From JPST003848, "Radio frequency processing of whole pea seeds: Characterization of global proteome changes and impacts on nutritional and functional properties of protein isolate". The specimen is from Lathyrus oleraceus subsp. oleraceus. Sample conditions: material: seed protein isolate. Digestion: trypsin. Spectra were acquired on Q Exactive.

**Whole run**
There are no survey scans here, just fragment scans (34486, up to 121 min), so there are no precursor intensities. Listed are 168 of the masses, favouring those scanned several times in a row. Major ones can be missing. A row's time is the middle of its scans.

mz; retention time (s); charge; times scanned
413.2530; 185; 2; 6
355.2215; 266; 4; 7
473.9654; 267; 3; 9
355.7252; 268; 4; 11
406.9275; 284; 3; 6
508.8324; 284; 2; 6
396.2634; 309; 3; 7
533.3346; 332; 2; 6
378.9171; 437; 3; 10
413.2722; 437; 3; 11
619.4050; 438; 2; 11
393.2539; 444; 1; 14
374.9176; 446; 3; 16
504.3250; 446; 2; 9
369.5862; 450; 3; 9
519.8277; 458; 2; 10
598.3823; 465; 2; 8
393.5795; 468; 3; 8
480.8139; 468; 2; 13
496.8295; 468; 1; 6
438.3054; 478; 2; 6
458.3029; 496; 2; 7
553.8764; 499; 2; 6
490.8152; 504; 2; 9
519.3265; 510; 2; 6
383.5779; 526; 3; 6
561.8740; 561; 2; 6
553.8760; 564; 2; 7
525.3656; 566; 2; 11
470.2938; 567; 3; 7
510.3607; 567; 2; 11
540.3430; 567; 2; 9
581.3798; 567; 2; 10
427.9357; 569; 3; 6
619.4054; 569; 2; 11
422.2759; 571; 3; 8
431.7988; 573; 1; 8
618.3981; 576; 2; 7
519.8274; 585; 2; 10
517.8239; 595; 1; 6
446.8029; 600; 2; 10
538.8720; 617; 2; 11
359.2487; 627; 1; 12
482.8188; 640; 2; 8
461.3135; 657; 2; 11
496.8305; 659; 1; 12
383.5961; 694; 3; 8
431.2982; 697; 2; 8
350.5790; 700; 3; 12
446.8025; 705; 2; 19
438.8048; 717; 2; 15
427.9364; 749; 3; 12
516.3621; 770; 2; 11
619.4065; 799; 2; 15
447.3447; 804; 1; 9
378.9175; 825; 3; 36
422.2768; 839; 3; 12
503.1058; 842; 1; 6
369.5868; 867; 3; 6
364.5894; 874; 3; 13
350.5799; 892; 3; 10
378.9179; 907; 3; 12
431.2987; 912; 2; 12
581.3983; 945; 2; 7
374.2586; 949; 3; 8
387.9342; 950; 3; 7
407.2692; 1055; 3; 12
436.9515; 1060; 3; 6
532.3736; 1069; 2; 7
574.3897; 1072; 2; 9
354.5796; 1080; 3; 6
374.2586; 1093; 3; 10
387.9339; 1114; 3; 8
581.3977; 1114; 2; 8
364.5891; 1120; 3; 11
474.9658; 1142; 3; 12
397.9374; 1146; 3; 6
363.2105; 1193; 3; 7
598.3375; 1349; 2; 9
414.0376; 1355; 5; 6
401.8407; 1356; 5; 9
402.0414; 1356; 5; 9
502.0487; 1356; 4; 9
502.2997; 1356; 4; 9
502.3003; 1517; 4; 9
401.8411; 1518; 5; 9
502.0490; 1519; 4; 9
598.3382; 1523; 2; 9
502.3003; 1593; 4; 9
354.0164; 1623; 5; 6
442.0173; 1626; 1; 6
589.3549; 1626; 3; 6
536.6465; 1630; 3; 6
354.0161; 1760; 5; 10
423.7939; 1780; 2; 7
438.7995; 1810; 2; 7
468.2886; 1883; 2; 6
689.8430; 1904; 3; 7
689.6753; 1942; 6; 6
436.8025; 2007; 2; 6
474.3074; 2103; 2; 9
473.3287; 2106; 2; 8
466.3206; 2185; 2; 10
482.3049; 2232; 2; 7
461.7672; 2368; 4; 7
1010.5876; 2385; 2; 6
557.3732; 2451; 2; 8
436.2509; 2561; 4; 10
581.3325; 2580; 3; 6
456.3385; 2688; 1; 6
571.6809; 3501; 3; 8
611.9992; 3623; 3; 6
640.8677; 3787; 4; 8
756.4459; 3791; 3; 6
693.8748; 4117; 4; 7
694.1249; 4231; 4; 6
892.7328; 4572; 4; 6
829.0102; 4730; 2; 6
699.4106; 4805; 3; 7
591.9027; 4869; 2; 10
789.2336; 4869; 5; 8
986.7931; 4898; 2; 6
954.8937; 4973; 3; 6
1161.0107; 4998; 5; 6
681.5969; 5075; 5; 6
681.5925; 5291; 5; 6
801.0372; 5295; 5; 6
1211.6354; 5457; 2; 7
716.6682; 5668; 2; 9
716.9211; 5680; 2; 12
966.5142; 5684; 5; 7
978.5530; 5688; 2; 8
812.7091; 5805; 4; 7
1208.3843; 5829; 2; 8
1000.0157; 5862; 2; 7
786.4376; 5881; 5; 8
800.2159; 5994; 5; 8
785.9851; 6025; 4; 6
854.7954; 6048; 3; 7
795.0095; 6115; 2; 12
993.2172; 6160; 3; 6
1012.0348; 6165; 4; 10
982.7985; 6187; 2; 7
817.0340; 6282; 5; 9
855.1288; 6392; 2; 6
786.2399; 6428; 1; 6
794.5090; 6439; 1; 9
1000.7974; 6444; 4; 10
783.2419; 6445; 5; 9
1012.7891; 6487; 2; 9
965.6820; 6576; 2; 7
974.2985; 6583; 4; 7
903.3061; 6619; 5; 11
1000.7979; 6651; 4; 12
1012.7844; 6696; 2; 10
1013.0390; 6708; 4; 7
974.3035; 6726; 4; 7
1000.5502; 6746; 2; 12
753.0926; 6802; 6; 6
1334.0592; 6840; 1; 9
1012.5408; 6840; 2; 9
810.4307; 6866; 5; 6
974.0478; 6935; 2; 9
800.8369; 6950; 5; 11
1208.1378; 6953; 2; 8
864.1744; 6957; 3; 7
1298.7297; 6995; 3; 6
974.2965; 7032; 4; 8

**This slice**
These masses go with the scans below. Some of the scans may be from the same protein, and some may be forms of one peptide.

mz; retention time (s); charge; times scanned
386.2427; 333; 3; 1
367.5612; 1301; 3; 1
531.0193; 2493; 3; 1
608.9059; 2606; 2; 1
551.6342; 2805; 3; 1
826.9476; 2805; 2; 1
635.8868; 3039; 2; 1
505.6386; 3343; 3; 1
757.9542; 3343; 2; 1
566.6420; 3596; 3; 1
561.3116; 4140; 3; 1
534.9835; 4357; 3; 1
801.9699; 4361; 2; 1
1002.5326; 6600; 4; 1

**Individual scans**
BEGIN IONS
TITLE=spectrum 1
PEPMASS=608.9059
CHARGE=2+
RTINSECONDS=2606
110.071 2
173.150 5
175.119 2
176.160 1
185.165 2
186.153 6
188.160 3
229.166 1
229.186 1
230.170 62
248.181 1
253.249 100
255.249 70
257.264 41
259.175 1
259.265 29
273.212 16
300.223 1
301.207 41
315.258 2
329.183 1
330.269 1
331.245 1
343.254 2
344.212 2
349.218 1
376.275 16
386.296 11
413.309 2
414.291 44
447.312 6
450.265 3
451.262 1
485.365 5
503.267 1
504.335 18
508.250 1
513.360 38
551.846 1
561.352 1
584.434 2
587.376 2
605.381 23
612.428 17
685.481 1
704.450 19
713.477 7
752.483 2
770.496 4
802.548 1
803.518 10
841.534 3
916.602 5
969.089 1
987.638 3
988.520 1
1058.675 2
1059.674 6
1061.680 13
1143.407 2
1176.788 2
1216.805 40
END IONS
Assigned peaks: 376.275 -> y1 +K[TMT6plex]; 447.312 -> y2 +A; 504.335 -> y3 +G; 605.381 -> y4 +T; 704.450 -> y5 +V; 803.518 -> y6 +V; 916.602 -> y7 +I; 301.207 -> b1 +[TMT6plex]-A; 414.291 -> b2 +I; 513.360 -> b3 +V; 612.428 -> b4 +V; 713.477 -> b5 +T; 770.496 -> b6 +G; 841.534 -> b7 +A; 587.376 -> y4-H2O; 344.212 -> y5-NH3 2+; 752.483 -> b6-H2O; 273.212 -> a1; 386.296 -> a2; 485.365 -> a3; 584.434 -> a4; 685.481 -> a5; 1216.805 -> p; 329.183 -> int(VTGA); 230.170 -> tag ion
Likeliest peptide: [TMT6plex]-AIVVTGAK[TMT6plex] (99%)
Source protein: Peroxisomal fatty acid beta-oxidation multifunctional protein mfp2 (KIW84_014301, A0A9D5GZ09)

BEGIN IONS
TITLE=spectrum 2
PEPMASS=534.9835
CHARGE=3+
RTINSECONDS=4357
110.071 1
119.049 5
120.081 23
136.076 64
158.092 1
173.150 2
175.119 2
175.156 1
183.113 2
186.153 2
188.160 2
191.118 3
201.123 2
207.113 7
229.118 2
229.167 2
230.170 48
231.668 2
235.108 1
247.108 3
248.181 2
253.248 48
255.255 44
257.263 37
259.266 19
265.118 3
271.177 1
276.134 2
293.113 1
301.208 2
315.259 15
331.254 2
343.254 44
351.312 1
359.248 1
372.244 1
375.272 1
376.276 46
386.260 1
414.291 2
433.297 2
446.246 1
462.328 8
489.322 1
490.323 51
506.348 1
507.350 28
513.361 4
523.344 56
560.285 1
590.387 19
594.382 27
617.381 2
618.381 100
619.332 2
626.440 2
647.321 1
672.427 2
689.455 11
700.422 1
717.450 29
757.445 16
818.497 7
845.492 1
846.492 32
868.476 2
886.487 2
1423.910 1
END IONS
Assigned peaks: 376.276 -> y1 +K[TMT6plex]; 523.344 -> y2 +F; 594.382 -> y3 +A; 757.445 -> y4 +Y; 886.487 -> y5 +E; 343.254 -> b1 +[TMT6plex]-L; 490.323 -> b2 +F; 618.381 -> b3 +Q; 717.450 -> b4 +V; 846.492 -> b5 +E; 359.248 -> y1-NH3; 868.476 -> y5-H2O; 700.422 -> b4-NH3; 315.259 -> a1; 462.328 -> a2; 590.387 -> a3; 689.455 -> a4; 818.497 -> a5; 201.123 -> int(VE-CO); 207.113 -> int(YA-CO); 229.118 -> int(VE); 235.108 -> int(YA); 265.118 -> int(EY-CO); 276.134 -> int(FQ); 293.113 -> int(EY); 120.081 -> F immonium; 136.076 -> Y immonium; 230.170 -> tag ion
Likeliest peptide: [TMT6plex]-LFQVEYAFK[TMT6plex] (99%)
Source protein: Proteasome subunit alpha type (KIW84_013565, A0A9D5BKT1)

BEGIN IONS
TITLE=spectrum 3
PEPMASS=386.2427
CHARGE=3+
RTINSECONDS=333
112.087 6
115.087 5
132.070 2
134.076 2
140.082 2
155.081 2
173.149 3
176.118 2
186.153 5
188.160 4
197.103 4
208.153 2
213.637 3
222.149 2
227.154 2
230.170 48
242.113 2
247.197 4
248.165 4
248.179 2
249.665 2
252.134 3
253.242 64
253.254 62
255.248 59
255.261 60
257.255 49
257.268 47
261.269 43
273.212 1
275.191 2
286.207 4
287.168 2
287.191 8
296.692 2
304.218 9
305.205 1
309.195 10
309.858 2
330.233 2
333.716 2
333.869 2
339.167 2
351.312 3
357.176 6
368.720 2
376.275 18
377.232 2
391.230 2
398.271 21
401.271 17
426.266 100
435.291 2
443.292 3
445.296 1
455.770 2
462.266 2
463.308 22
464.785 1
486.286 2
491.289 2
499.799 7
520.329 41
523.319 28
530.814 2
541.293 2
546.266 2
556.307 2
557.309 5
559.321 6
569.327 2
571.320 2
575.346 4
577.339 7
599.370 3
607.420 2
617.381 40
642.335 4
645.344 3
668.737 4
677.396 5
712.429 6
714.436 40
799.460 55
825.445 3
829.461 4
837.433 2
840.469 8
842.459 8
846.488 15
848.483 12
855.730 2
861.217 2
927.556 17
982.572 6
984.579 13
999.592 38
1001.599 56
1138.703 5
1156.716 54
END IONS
Assigned peaks: 376.275 -> y1 +K[TMT6plex]; 463.308 -> y2 +S; 520.329 -> y3 +G; 617.381 -> y4 +P; 309.195 -> y4 2+; 714.436 -> y5 +P; 287.191 -> b1 +[TMT6plex]-G; 443.292 -> b2 +R; 222.149 -> b2 2+; 391.230 -> b6 2+; 445.296 -> y2-H2O; 599.370 -> y4-H2O; 426.266 -> b2-NH3; 213.637 -> b2-NH3 2+; 523.319 -> b3-NH3; 677.396 -> b5-NH3; 1156.716 -> p; 242.113 -> int(PGS); 252.134 -> int(PPG); 339.167 -> int(PPGS); 112.087 -> R-NH3 immonium; 230.170 -> tag ion
Likeliest peptide: [TMT6plex]-GRPPGSK[TMT6plex] (90%)
Source protein: H15 domain-containing protein (KIW84_010831, A0A9D5BEG9)

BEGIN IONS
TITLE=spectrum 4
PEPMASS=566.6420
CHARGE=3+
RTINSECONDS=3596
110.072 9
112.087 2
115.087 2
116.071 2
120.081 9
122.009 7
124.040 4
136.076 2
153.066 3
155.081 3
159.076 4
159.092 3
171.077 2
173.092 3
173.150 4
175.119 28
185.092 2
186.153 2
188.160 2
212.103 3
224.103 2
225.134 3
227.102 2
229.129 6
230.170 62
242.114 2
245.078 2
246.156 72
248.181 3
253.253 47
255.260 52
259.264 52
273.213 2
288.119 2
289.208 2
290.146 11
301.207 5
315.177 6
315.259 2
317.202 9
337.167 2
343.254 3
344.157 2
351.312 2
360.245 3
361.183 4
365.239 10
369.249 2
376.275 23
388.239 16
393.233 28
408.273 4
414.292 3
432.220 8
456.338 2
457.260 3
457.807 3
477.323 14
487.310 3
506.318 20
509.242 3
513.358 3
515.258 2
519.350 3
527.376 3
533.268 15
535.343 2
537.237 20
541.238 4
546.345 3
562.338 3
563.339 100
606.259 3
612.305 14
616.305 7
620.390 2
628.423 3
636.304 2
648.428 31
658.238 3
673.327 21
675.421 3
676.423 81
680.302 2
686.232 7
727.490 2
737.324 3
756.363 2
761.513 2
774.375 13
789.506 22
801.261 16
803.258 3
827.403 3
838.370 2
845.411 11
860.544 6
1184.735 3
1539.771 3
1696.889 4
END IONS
Assigned peaks: 175.119 -> y1 +R; 246.156 -> y2 +A; 361.183 -> y3 +D; 432.220 -> y4 +A; 533.268 -> y5 +T; 680.302 -> y6 +M[Oxidation]; 737.324 -> y7 +G; 838.370 -> y8 +T; 393.233 -> b1 +[TMT6plex]-Y; 506.318 -> b2 +L; 563.339 -> b3 +G; 676.423 -> b4 +L; 789.506 -> b5 +L; 860.544 -> b6 +A; 229.129 -> y2-NH3; 344.157 -> y3-NH3; 515.258 -> y5-H2O; 616.305 -> y6-CH4SO; 673.327 -> y7-CH4SO; 774.375 -> y8-CH4SO; 845.411 -> y9-CH4SO; 365.239 -> a1; 535.343 -> a3; 648.428 -> a4; 761.513 -> a5; 155.081 -> int(AT-H2O); 159.076 -> int(TG); 173.092 -> int(AT); 288.119 -> int(TAD); 112.087 -> R-NH3 immonium; 136.076 -> Y immonium; 230.170 -> tag ion
Likeliest peptide: [TMT6plex]-YLGLLATGM[Oxidation]TADAR (99%)
Source protein: Proteasome subunit alpha type (KIW84_013565, A0A9D5BKT1)

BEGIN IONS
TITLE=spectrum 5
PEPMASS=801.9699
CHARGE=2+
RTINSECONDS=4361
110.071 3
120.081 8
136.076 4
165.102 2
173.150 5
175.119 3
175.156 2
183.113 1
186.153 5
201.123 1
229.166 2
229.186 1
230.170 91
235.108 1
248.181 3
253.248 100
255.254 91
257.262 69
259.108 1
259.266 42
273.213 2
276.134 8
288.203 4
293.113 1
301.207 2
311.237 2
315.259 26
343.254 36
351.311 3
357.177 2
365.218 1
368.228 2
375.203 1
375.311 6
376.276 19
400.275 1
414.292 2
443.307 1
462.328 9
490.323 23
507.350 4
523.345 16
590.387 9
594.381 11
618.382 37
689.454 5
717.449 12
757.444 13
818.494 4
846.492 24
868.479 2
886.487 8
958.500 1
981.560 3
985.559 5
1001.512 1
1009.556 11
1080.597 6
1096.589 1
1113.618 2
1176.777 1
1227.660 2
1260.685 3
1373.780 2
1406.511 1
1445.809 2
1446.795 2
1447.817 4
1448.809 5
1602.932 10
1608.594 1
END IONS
Same neutral mass as scan 2, in a different charge state and at about the same time. Recurring here: that scan's b3, b4, b5, y1, y2, y3, y4 and y5.
Assigned peaks: 376.276 -> y1 +K[TMT6plex]; 523.345 -> y2 +F; 594.381 -> y3 +A; 757.444 -> y4 +Y; 886.487 -> y5 +E; 985.559 -> y6 +V; 1113.618 -> y7 +Q; 1260.685 -> y8 +F; 343.254 -> b1 +[TMT6plex]-L; 490.323 -> b2 +F; 618.382 -> b3 +Q; 717.449 -> b4 +V; 846.492 -> b5 +E; 1009.556 -> b6 +Y; 1080.597 -> b7 +A; 1227.660 -> b8 +F; 868.479 -> y5-H2O; 1096.589 -> y7-NH3; 315.259 -> a1; 462.328 -> a2; 590.387 -> a3; 689.454 -> a4; 818.494 -> a5; 981.560 -> a6; 1602.932 -> p; 357.177 -> int(QVE); 375.203 -> int(FQV); 120.081 -> F immonium; 136.076 -> Y immonium; 230.170 -> tag ion
Likeliest peptide: [TMT6plex]-LFQVEYAFK[TMT6plex] (99%)
Source protein: Proteasome subunit alpha type (KIW84_013565, A0A9D5BKT1)

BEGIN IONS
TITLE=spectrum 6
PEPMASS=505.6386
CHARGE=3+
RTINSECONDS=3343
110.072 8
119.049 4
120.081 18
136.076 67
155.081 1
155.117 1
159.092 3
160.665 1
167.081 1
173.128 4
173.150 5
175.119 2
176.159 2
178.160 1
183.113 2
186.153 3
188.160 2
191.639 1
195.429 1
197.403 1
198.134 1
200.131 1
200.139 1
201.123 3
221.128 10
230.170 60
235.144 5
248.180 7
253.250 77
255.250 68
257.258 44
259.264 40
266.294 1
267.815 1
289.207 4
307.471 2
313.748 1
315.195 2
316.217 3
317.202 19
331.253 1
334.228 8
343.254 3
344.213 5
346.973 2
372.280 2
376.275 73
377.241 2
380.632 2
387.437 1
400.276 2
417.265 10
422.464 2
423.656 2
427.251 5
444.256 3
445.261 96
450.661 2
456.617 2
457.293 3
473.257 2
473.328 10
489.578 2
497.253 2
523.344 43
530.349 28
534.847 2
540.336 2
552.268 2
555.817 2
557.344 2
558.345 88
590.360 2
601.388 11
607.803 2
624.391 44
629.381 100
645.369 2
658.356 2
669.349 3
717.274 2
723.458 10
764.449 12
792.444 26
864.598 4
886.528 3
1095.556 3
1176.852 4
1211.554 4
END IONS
Assigned peaks: 376.275 -> y1 +K[TMT6plex]; 523.344 -> y2 +F; 624.391 -> y3 +T; 723.458 -> y4 +V; 886.528 -> y5 +Y; 317.202 -> b1 +[TMT6plex]-S; 445.261 -> b2 +Q; 558.345 -> b3 +I; 629.381 -> b4 +A; 792.444 -> b5 +Y; 427.251 -> b2-H2O; 540.336 -> b3-H2O; 289.207 -> a1; 417.265 -> a2; 530.349 -> a3; 601.388 -> a4; 764.449 -> a5; 173.128 -> int(VT-CO); 183.113 -> int(VT-H2O); 201.123 -> int(VT); 120.081 -> F immonium; 136.076 -> Y immonium; 230.170 -> tag ion
Likeliest peptide: [TMT6plex]-SQIAYVTFK[TMT6plex] (99%)
Source protein: RRM domain-containing protein (KIW84_024009, A0A9D4YEH8)

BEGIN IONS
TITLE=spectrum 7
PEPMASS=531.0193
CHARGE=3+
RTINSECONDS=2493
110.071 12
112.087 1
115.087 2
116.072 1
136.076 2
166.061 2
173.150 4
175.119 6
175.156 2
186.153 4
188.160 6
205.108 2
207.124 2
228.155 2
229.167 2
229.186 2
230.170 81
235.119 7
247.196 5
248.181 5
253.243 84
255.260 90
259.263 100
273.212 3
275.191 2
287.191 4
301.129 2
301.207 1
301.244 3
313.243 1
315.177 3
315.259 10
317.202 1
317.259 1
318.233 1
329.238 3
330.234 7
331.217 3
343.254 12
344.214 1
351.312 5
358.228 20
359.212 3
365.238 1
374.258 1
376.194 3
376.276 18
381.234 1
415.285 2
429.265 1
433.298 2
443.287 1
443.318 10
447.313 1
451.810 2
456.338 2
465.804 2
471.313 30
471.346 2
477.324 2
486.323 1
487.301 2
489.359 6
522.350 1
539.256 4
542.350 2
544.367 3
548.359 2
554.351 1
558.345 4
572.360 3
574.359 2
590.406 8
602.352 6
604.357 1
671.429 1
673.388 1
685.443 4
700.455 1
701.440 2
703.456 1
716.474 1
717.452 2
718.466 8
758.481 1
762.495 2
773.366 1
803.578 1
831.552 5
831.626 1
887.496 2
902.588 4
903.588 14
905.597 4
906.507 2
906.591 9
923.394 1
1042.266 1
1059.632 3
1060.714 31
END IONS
Assigned peaks: 175.119 -> y1 +R; 548.359 -> y4 +FIL; 331.217 -> y5 2+ +I; 343.254 -> b1 +[TMT6plex]-L; 465.804 -> b4 2+ +K[TMT6plex]TE; 522.350 -> b5 2+ +I; 700.455 -> b8-NH3 2+; 315.259 -> a1; 112.087 -> R-NH3 immonium; 230.170 -> tag ion
Likeliest peptide: [TMT6plex]-LK[TMT6plex]TEIFILR (40%); alternatively [TMT6plex]-MK[TMT6plex]IALGAAK[TMT6plex] at M+1 (20%); alternatively none of these (40%)
More than one peptide fits the precursor and some of the fragments.
Source protein: Protein HEAT INTOLERANT 4 (KIW84_071397, A0A9D4ZVZ0), if the peptide is right

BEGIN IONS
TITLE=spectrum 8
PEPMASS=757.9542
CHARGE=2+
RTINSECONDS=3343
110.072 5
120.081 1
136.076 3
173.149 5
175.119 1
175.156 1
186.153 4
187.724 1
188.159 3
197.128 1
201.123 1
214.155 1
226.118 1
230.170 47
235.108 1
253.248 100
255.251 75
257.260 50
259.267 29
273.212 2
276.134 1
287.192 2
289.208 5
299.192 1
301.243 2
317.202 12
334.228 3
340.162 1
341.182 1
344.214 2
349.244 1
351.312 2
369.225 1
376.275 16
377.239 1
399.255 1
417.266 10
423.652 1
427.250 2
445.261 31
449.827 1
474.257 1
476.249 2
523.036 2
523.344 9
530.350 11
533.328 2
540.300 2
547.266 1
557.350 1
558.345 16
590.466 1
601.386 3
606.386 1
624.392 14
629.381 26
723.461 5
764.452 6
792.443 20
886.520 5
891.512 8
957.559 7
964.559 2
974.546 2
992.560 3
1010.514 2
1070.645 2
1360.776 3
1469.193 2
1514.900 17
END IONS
Same neutral mass as scan 6, at another charge and at about the same time. The peaks in common include that scan's b3, b4, b5, y1, y2, y3, y4 and y5.
Assigned peaks: 376.275 -> y1 +K[TMT6plex]; 523.344 -> y2 +F; 624.392 -> y3 +T; 723.461 -> y4 +V; 886.520 -> y5 +Y; 957.559 -> y6 +A; 1070.645 -> y7 +I; 317.202 -> b1 +[TMT6plex]-S; 445.261 -> b2 +Q; 558.345 -> b3 +I; 629.381 -> b4 +A; 792.443 -> b5 +Y; 891.512 -> b6 +V; 992.560 -> b7 +T; 606.386 -> y3-H2O; 427.250 -> b2-H2O; 974.546 -> b7-H2O; 289.208 -> a1; 417.266 -> a2; 530.350 -> a3; 601.386 -> a4; 764.452 -> a5; 1514.900 -> p; 476.249 -> int(QIAY); 120.081 -> F immonium; 136.076 -> Y immonium; 230.170 -> tag ion
Likeliest peptide: [TMT6plex]-SQIAYVTFK[TMT6plex] (99%)
Source protein: RRM domain-containing protein (KIW84_024009, A0A9D4YEH8)

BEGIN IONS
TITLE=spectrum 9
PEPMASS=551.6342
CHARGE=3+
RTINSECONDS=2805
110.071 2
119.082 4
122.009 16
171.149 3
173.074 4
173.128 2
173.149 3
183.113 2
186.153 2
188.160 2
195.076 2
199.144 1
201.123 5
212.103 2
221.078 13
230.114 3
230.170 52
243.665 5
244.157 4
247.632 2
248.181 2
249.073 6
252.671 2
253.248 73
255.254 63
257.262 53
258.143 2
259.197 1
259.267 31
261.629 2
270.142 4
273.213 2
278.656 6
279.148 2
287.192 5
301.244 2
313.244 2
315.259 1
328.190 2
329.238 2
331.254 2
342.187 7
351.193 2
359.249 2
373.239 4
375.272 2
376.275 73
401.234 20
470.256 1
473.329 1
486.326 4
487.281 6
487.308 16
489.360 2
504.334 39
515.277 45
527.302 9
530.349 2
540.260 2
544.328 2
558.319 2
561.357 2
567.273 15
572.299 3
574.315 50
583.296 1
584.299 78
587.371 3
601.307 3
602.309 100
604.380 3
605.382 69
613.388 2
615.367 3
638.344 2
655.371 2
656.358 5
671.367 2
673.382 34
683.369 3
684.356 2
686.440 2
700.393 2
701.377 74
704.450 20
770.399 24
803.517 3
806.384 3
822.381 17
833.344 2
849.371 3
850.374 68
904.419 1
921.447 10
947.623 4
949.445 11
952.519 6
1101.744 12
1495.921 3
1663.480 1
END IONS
Assigned peaks: 376.275 -> y1 +K[+229.1629]; 504.334 -> y2 +Q; 252.671 -> y2 2+; 605.382 -> y3 +T; 704.450 -> y4 +V; 803.517 -> y5 +V; 952.519 -> y6 +C[+45.9877]; 287.192 -> b1 +[+229.1629]-G; 401.234 -> b2 +N; 515.277 -> b3 +N; 602.309 -> b4 +S; 701.377 -> b5 +V; 850.374 -> b6 +C[+45.9877]; 949.445 -> b7 +V; 359.249 -> y1-NH3; 486.326 -> y2-H2O; 487.308 -> y2-NH3; 244.157 -> y2-NH3 2+; 587.371 -> y3-H2O; 686.440 -> y4-H2O; 584.299 -> b4-H2O; 683.369 -> b5-H2O; 684.356 -> b5-NH3; 833.344 -> b6-NH3; 259.197 -> a1; 373.239 -> a2; 487.281 -> a3; 574.315 -> a4; 673.382 -> a5; 822.381 -> a6; 921.447 -> a7; 171.149 -> int(VV-CO); 173.128 -> int(VT-CO); 183.113 -> int(VT-H2O); 199.144 -> int(VV); 201.123 -> int(VT); 212.103 -> int(TQ-H2O); 221.078 -> int(VC[+45.9877]-CO); 230.114 -> int(TQ); 249.073 -> int(VC[+45.9877]); 230.170 -> tag ion
Likeliest peptide: [+229.1629]-GNNSVC[+45.9877]VVTQK[+229.1629] (90%)
Source protein: Proteasome subunit alpha type (KIW84_013565, A0A9D5BKT1)

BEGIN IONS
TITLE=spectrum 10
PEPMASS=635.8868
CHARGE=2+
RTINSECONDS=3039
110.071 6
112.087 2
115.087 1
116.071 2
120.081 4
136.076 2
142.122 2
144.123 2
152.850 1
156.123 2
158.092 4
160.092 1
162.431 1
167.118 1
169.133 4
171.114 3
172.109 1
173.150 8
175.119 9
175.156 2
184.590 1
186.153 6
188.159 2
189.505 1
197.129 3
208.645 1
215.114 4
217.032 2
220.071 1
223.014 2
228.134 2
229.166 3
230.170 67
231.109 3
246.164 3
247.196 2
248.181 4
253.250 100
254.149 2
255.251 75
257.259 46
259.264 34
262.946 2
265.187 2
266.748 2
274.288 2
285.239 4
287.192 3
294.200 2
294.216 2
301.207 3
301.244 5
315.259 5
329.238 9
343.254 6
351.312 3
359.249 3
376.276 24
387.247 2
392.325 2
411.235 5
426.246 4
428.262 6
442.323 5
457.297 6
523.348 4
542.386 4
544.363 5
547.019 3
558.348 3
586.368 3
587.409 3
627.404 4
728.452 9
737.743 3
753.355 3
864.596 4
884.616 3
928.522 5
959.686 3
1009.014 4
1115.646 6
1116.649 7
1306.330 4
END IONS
Assigned peaks: -
Likeliest peptide: unknown

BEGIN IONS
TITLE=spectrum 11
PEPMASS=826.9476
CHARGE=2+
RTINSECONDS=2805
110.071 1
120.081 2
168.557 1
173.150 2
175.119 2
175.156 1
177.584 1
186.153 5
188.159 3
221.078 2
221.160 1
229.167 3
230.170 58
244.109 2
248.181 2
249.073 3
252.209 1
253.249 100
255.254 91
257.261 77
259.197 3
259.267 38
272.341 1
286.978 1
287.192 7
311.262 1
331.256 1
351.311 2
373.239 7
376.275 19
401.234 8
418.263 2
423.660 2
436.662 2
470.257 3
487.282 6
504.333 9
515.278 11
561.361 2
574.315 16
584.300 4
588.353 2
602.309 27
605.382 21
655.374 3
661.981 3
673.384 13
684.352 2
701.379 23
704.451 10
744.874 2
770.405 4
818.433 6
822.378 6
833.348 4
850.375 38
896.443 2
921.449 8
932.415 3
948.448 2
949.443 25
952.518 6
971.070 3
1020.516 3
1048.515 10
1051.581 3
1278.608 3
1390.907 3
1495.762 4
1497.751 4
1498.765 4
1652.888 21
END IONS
Same neutral mass as scan 9, at another charge and at about the same time. Shared peaks include scan 9's b5, b6, b7, y1, y2, y3, y4 and y6.
Assigned peaks: 376.275 -> y1 +K[+229.1629]; 504.333 -> y2 +Q; 605.382 -> y3 +T; 704.451 -> y4 +V; 952.518 -> y6 +C[+45.9877]V; 1051.581 -> y7 +V; 287.192 -> b1 +[+229.1629]-G; 401.234 -> b2 +N; 515.278 -> b3 +N; 602.309 -> b4 +S; 701.379 -> b5 +V; 850.375 -> b6 +C[+45.9877]; 949.443 -> b7 +V; 1048.515 -> b8 +V; 588.353 -> y3-NH3; 584.300 -> b4-H2O; 684.352 -> b5-NH3; 833.348 -> b6-NH3; 932.415 -> b7-NH3; 259.197 -> a1; 373.239 -> a2; 487.282 -> a3; 574.315 -> a4; 673.384 -> a5; 822.378 -> a6; 921.449 -> a7; 1020.516 -> a8; 818.433 -> p-NH3 2+; 1652.888 -> p; 230.170 -> tag ion
Likeliest peptide: [+229.1629]-GNNSVC[+45.9877]VVTQK[+229.1629] (90%)
Source protein: Proteasome subunit alpha type (KIW84_013565, A0A9D5BKT1)

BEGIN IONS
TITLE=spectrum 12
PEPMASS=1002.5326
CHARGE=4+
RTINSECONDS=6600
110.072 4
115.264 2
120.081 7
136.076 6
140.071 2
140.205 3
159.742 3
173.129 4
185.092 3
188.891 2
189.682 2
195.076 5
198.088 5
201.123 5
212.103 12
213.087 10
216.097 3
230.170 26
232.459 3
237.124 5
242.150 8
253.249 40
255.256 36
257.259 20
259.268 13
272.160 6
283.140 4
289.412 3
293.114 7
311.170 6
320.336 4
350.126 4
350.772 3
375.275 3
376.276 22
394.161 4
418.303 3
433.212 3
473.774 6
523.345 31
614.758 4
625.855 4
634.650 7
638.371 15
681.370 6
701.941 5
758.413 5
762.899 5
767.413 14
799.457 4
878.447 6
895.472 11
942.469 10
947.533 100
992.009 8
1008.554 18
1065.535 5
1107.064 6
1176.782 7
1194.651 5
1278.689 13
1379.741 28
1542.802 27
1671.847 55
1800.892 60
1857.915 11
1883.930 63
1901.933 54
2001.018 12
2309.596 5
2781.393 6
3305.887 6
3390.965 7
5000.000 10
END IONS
Assigned peaks: 376.276 -> y1 +K[TMT6plex]; 523.345 -> y2 +F; 638.371 -> y3 +D; 767.413 -> y4 +E; 895.472 -> y5 +Q; 1008.554 -> y6 +L; 1194.651 -> y8 +SV; 947.533 -> b4; 1278.689 -> b7 +PSF; 1379.741 -> b8 +T; 1542.802 -> b9 +Y; 1671.847 -> b10 +E; 1800.892 -> b11 +E; 1901.933 -> b12 +T; 2001.018 -> b13 +V; 878.447 -> y5-NH3; 681.370 -> b8-H2O 2+; 762.899 -> b9-H2O 2+; 1883.930 -> b12-H2O; 942.469 -> b12-H2O 2+; 992.009 -> b13-H2O 2+; 173.129 -> int(TV-CO); 185.092 -> int(PS); 198.088 -> int(QS-H2O); 201.123 -> int(TV); 213.087 -> int(DP); 216.097 -> int(QS); 242.150 -> int(LQ); 272.160 -> int(AIS); 293.114 -> int(YE); 394.161 -> int(TYE); 433.212 -> int(PSFT); 120.081 -> F immonium; 136.076 -> Y immonium; 230.170 -> tag ion
Likeliest peptide: [TMT6plex]-MK[TMT6plex]NDPSFTYEETVQTAISALQSVLQEDFK[TMT6plex] (99%)
Source protein: Proteasome subunit alpha type (KIW84_013565, A0A9D5BKT1)

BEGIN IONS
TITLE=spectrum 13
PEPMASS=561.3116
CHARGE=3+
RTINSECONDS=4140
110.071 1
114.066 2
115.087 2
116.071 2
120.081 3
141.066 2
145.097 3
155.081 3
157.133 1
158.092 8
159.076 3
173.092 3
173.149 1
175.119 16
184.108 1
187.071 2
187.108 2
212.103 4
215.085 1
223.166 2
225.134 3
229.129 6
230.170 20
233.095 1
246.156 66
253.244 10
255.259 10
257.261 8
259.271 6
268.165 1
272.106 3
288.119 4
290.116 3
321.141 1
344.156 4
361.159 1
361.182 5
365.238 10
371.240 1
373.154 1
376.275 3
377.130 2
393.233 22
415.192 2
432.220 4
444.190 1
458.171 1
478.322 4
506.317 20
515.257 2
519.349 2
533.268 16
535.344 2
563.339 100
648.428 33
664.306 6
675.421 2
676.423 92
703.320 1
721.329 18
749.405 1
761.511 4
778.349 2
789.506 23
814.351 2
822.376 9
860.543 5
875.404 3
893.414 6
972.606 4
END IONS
Relative to scan 4, this peptide measures about 15.99 Da lighter. The peaks in common include scan 4's b4, b5, b6, y1, y2, y3, y4 and y5. Shifted by that mass: scan 4's y6 to 664.306, y7 to 721.329, y8 to 822.376.
Assigned peaks: 175.119 -> y1 +R; 246.156 -> y2 +A; 361.182 -> y3 +D; 432.220 -> y4 +A; 533.268 -> y5 +T; 664.306 -> y6 +M; 721.329 -> y7 +G; 822.376 -> y8 +T; 893.414 -> y9 +A; 393.233 -> b1 +[TMT6plex]-Y; 506.317 -> b2 +L; 563.339 -> b3 +G; 676.423 -> b4 +L; 789.506 -> b5 +L; 860.543 -> b6 +A; 158.092 -> y1-NH3; 229.129 -> y2-NH3; 344.156 -> y3-NH3; 415.192 -> y4-NH3; 515.257 -> y5-H2O; 703.320 -> y7-H2O; 875.404 -> y9-H2O; 365.238 -> a1; 478.322 -> a2; 535.344 -> a3; 648.428 -> a4; 761.511 -> a5; 141.066 -> int(TG-H2O); 145.097 -> int(AT-CO); 155.081 -> int(AT-H2O); 159.076 -> int(TG); 173.092 -> int(AT); 187.071 -> int(AD); 215.085 -> int(MT-H2O); 233.095 -> int(MT); 272.106 -> int(TGM-H2O); 288.119 -> int(TAD); 290.116 -> int(TGM); 230.170 -> tag ion
Likeliest peptide: [TMT6plex]-YLGLLATGMTADAR (99%)
Source protein: Proteasome subunit alpha type (KIW84_013565, A0A9D5BKT1)

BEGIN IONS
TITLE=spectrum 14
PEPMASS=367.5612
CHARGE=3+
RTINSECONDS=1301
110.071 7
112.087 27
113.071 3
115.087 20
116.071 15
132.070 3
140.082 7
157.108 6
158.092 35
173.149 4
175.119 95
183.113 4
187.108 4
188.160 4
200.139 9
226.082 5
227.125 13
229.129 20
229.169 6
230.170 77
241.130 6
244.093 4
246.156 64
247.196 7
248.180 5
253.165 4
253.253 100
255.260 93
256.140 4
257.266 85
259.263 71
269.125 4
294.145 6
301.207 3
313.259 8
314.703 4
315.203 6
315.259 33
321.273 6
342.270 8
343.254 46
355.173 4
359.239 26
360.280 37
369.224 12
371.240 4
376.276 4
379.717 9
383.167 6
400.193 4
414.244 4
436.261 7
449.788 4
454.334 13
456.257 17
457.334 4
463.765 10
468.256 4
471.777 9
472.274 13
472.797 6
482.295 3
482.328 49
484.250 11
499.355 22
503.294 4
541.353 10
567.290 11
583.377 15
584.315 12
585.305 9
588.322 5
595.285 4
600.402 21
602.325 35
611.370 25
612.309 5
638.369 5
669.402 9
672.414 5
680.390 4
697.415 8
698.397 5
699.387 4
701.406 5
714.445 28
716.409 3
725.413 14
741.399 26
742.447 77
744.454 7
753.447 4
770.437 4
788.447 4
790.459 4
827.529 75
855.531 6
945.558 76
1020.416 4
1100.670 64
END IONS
Assigned peaks: 175.119 -> y1 +R; 246.156 -> y2 +A; 359.239 -> y3 +I; 602.325 -> y5 +EN; 379.717 -> y6 2+ +R; 343.254 -> b1 +[TMT6plex]-I; 499.355 -> b2 +R; 314.703 -> b3 2+ +E; 742.447 -> b4 +N; 855.531 -> b5 +I; 157.108 -> y1-H2O; 158.092 -> y1-NH3; 229.129 -> y2-NH3; 456.257 -> y4-NH3; 584.315 -> y5-H2O; 585.305 -> y5-NH3; 741.399 -> y6-NH3; 482.328 -> b2-NH3; 611.370 -> b3-NH3; 725.413 -> b4-NH3; 315.259 -> a1; 600.402 -> a3; 714.445 -> a4; 827.529 -> a5; 1100.670 -> p; 400.193 -> int(REN); 112.087 -> R-NH3 immonium; 230.170 -> tag ion
Likeliest peptide: [TMT6plex]-IRENIAR (90%)

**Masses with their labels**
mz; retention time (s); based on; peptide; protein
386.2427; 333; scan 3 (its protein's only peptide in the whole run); [TMT6plex]-GRPPGSK[TMT6plex]; H15 domain-containing protein (A0A9D5BEG9) (rests on one peptide)
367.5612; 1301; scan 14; [TMT6plex]-IRENIAR; -
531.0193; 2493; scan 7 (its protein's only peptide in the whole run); [TMT6plex]-LK[TMT6plex]TEIFILR (only a guess); Protein HEAT INTOLERANT 4 (A0A9D4ZVZ0), if the peptide is right (rests on one peptide)
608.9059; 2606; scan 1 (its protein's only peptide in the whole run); [TMT6plex]-AIVVTGAK[TMT6plex]; Peroxisomal fatty acid beta-oxidation multifunctional protein mfp2 (A0A9D5GZ09) (rests on one peptide)
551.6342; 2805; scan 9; [+229.1629]-GNNSVC[+45.9877]VVTQK[+229.1629]; Proteasome subunit alpha type (A0A9D5BKT1)
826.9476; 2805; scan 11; [+229.1629]-GNNSVC[+45.9877]VVTQK[+229.1629]; Proteasome subunit alpha type (A0A9D5BKT1)
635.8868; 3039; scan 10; unlabelled; -
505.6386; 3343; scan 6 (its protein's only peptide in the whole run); [TMT6plex]-SQIAYVTFK[TMT6plex]; RRM domain-containing protein (A0A9D4YEH8) (rests on one peptide)
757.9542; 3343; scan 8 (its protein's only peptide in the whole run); [TMT6plex]-SQIAYVTFK[TMT6plex]; RRM domain-containing protein (A0A9D4YEH8) (rests on one peptide)
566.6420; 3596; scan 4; [TMT6plex]-YLGLLATGM[Oxidation]TADAR; Proteasome subunit alpha type (A0A9D5BKT1)
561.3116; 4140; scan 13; [TMT6plex]-YLGLLATGMTADAR; Proteasome subunit alpha type (A0A9D5BKT1)
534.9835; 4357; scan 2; [TMT6plex]-LFQVEYAFK[TMT6plex]; Proteasome subunit alpha type (A0A9D5BKT1)
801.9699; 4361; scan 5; [TMT6plex]-LFQVEYAFK[TMT6plex]; Proteasome subunit alpha type (A0A9D5BKT1)
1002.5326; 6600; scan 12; [TMT6plex]-MK[TMT6plex]NDPSFTYEETVQTAISALQSVLQEDFK[TMT6plex]; Proteasome subunit alpha type (A0A9D5BKT1)

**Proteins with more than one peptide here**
- Scans 2, 4, 5, 9, 11, 12 and 13: 4 peptides of Proteasome subunit alpha type (KIW84_013565, A0A9D5BKT1). These scans cover residues 22-30, 44-54, 75-88 and 183-211 of its 246 residues.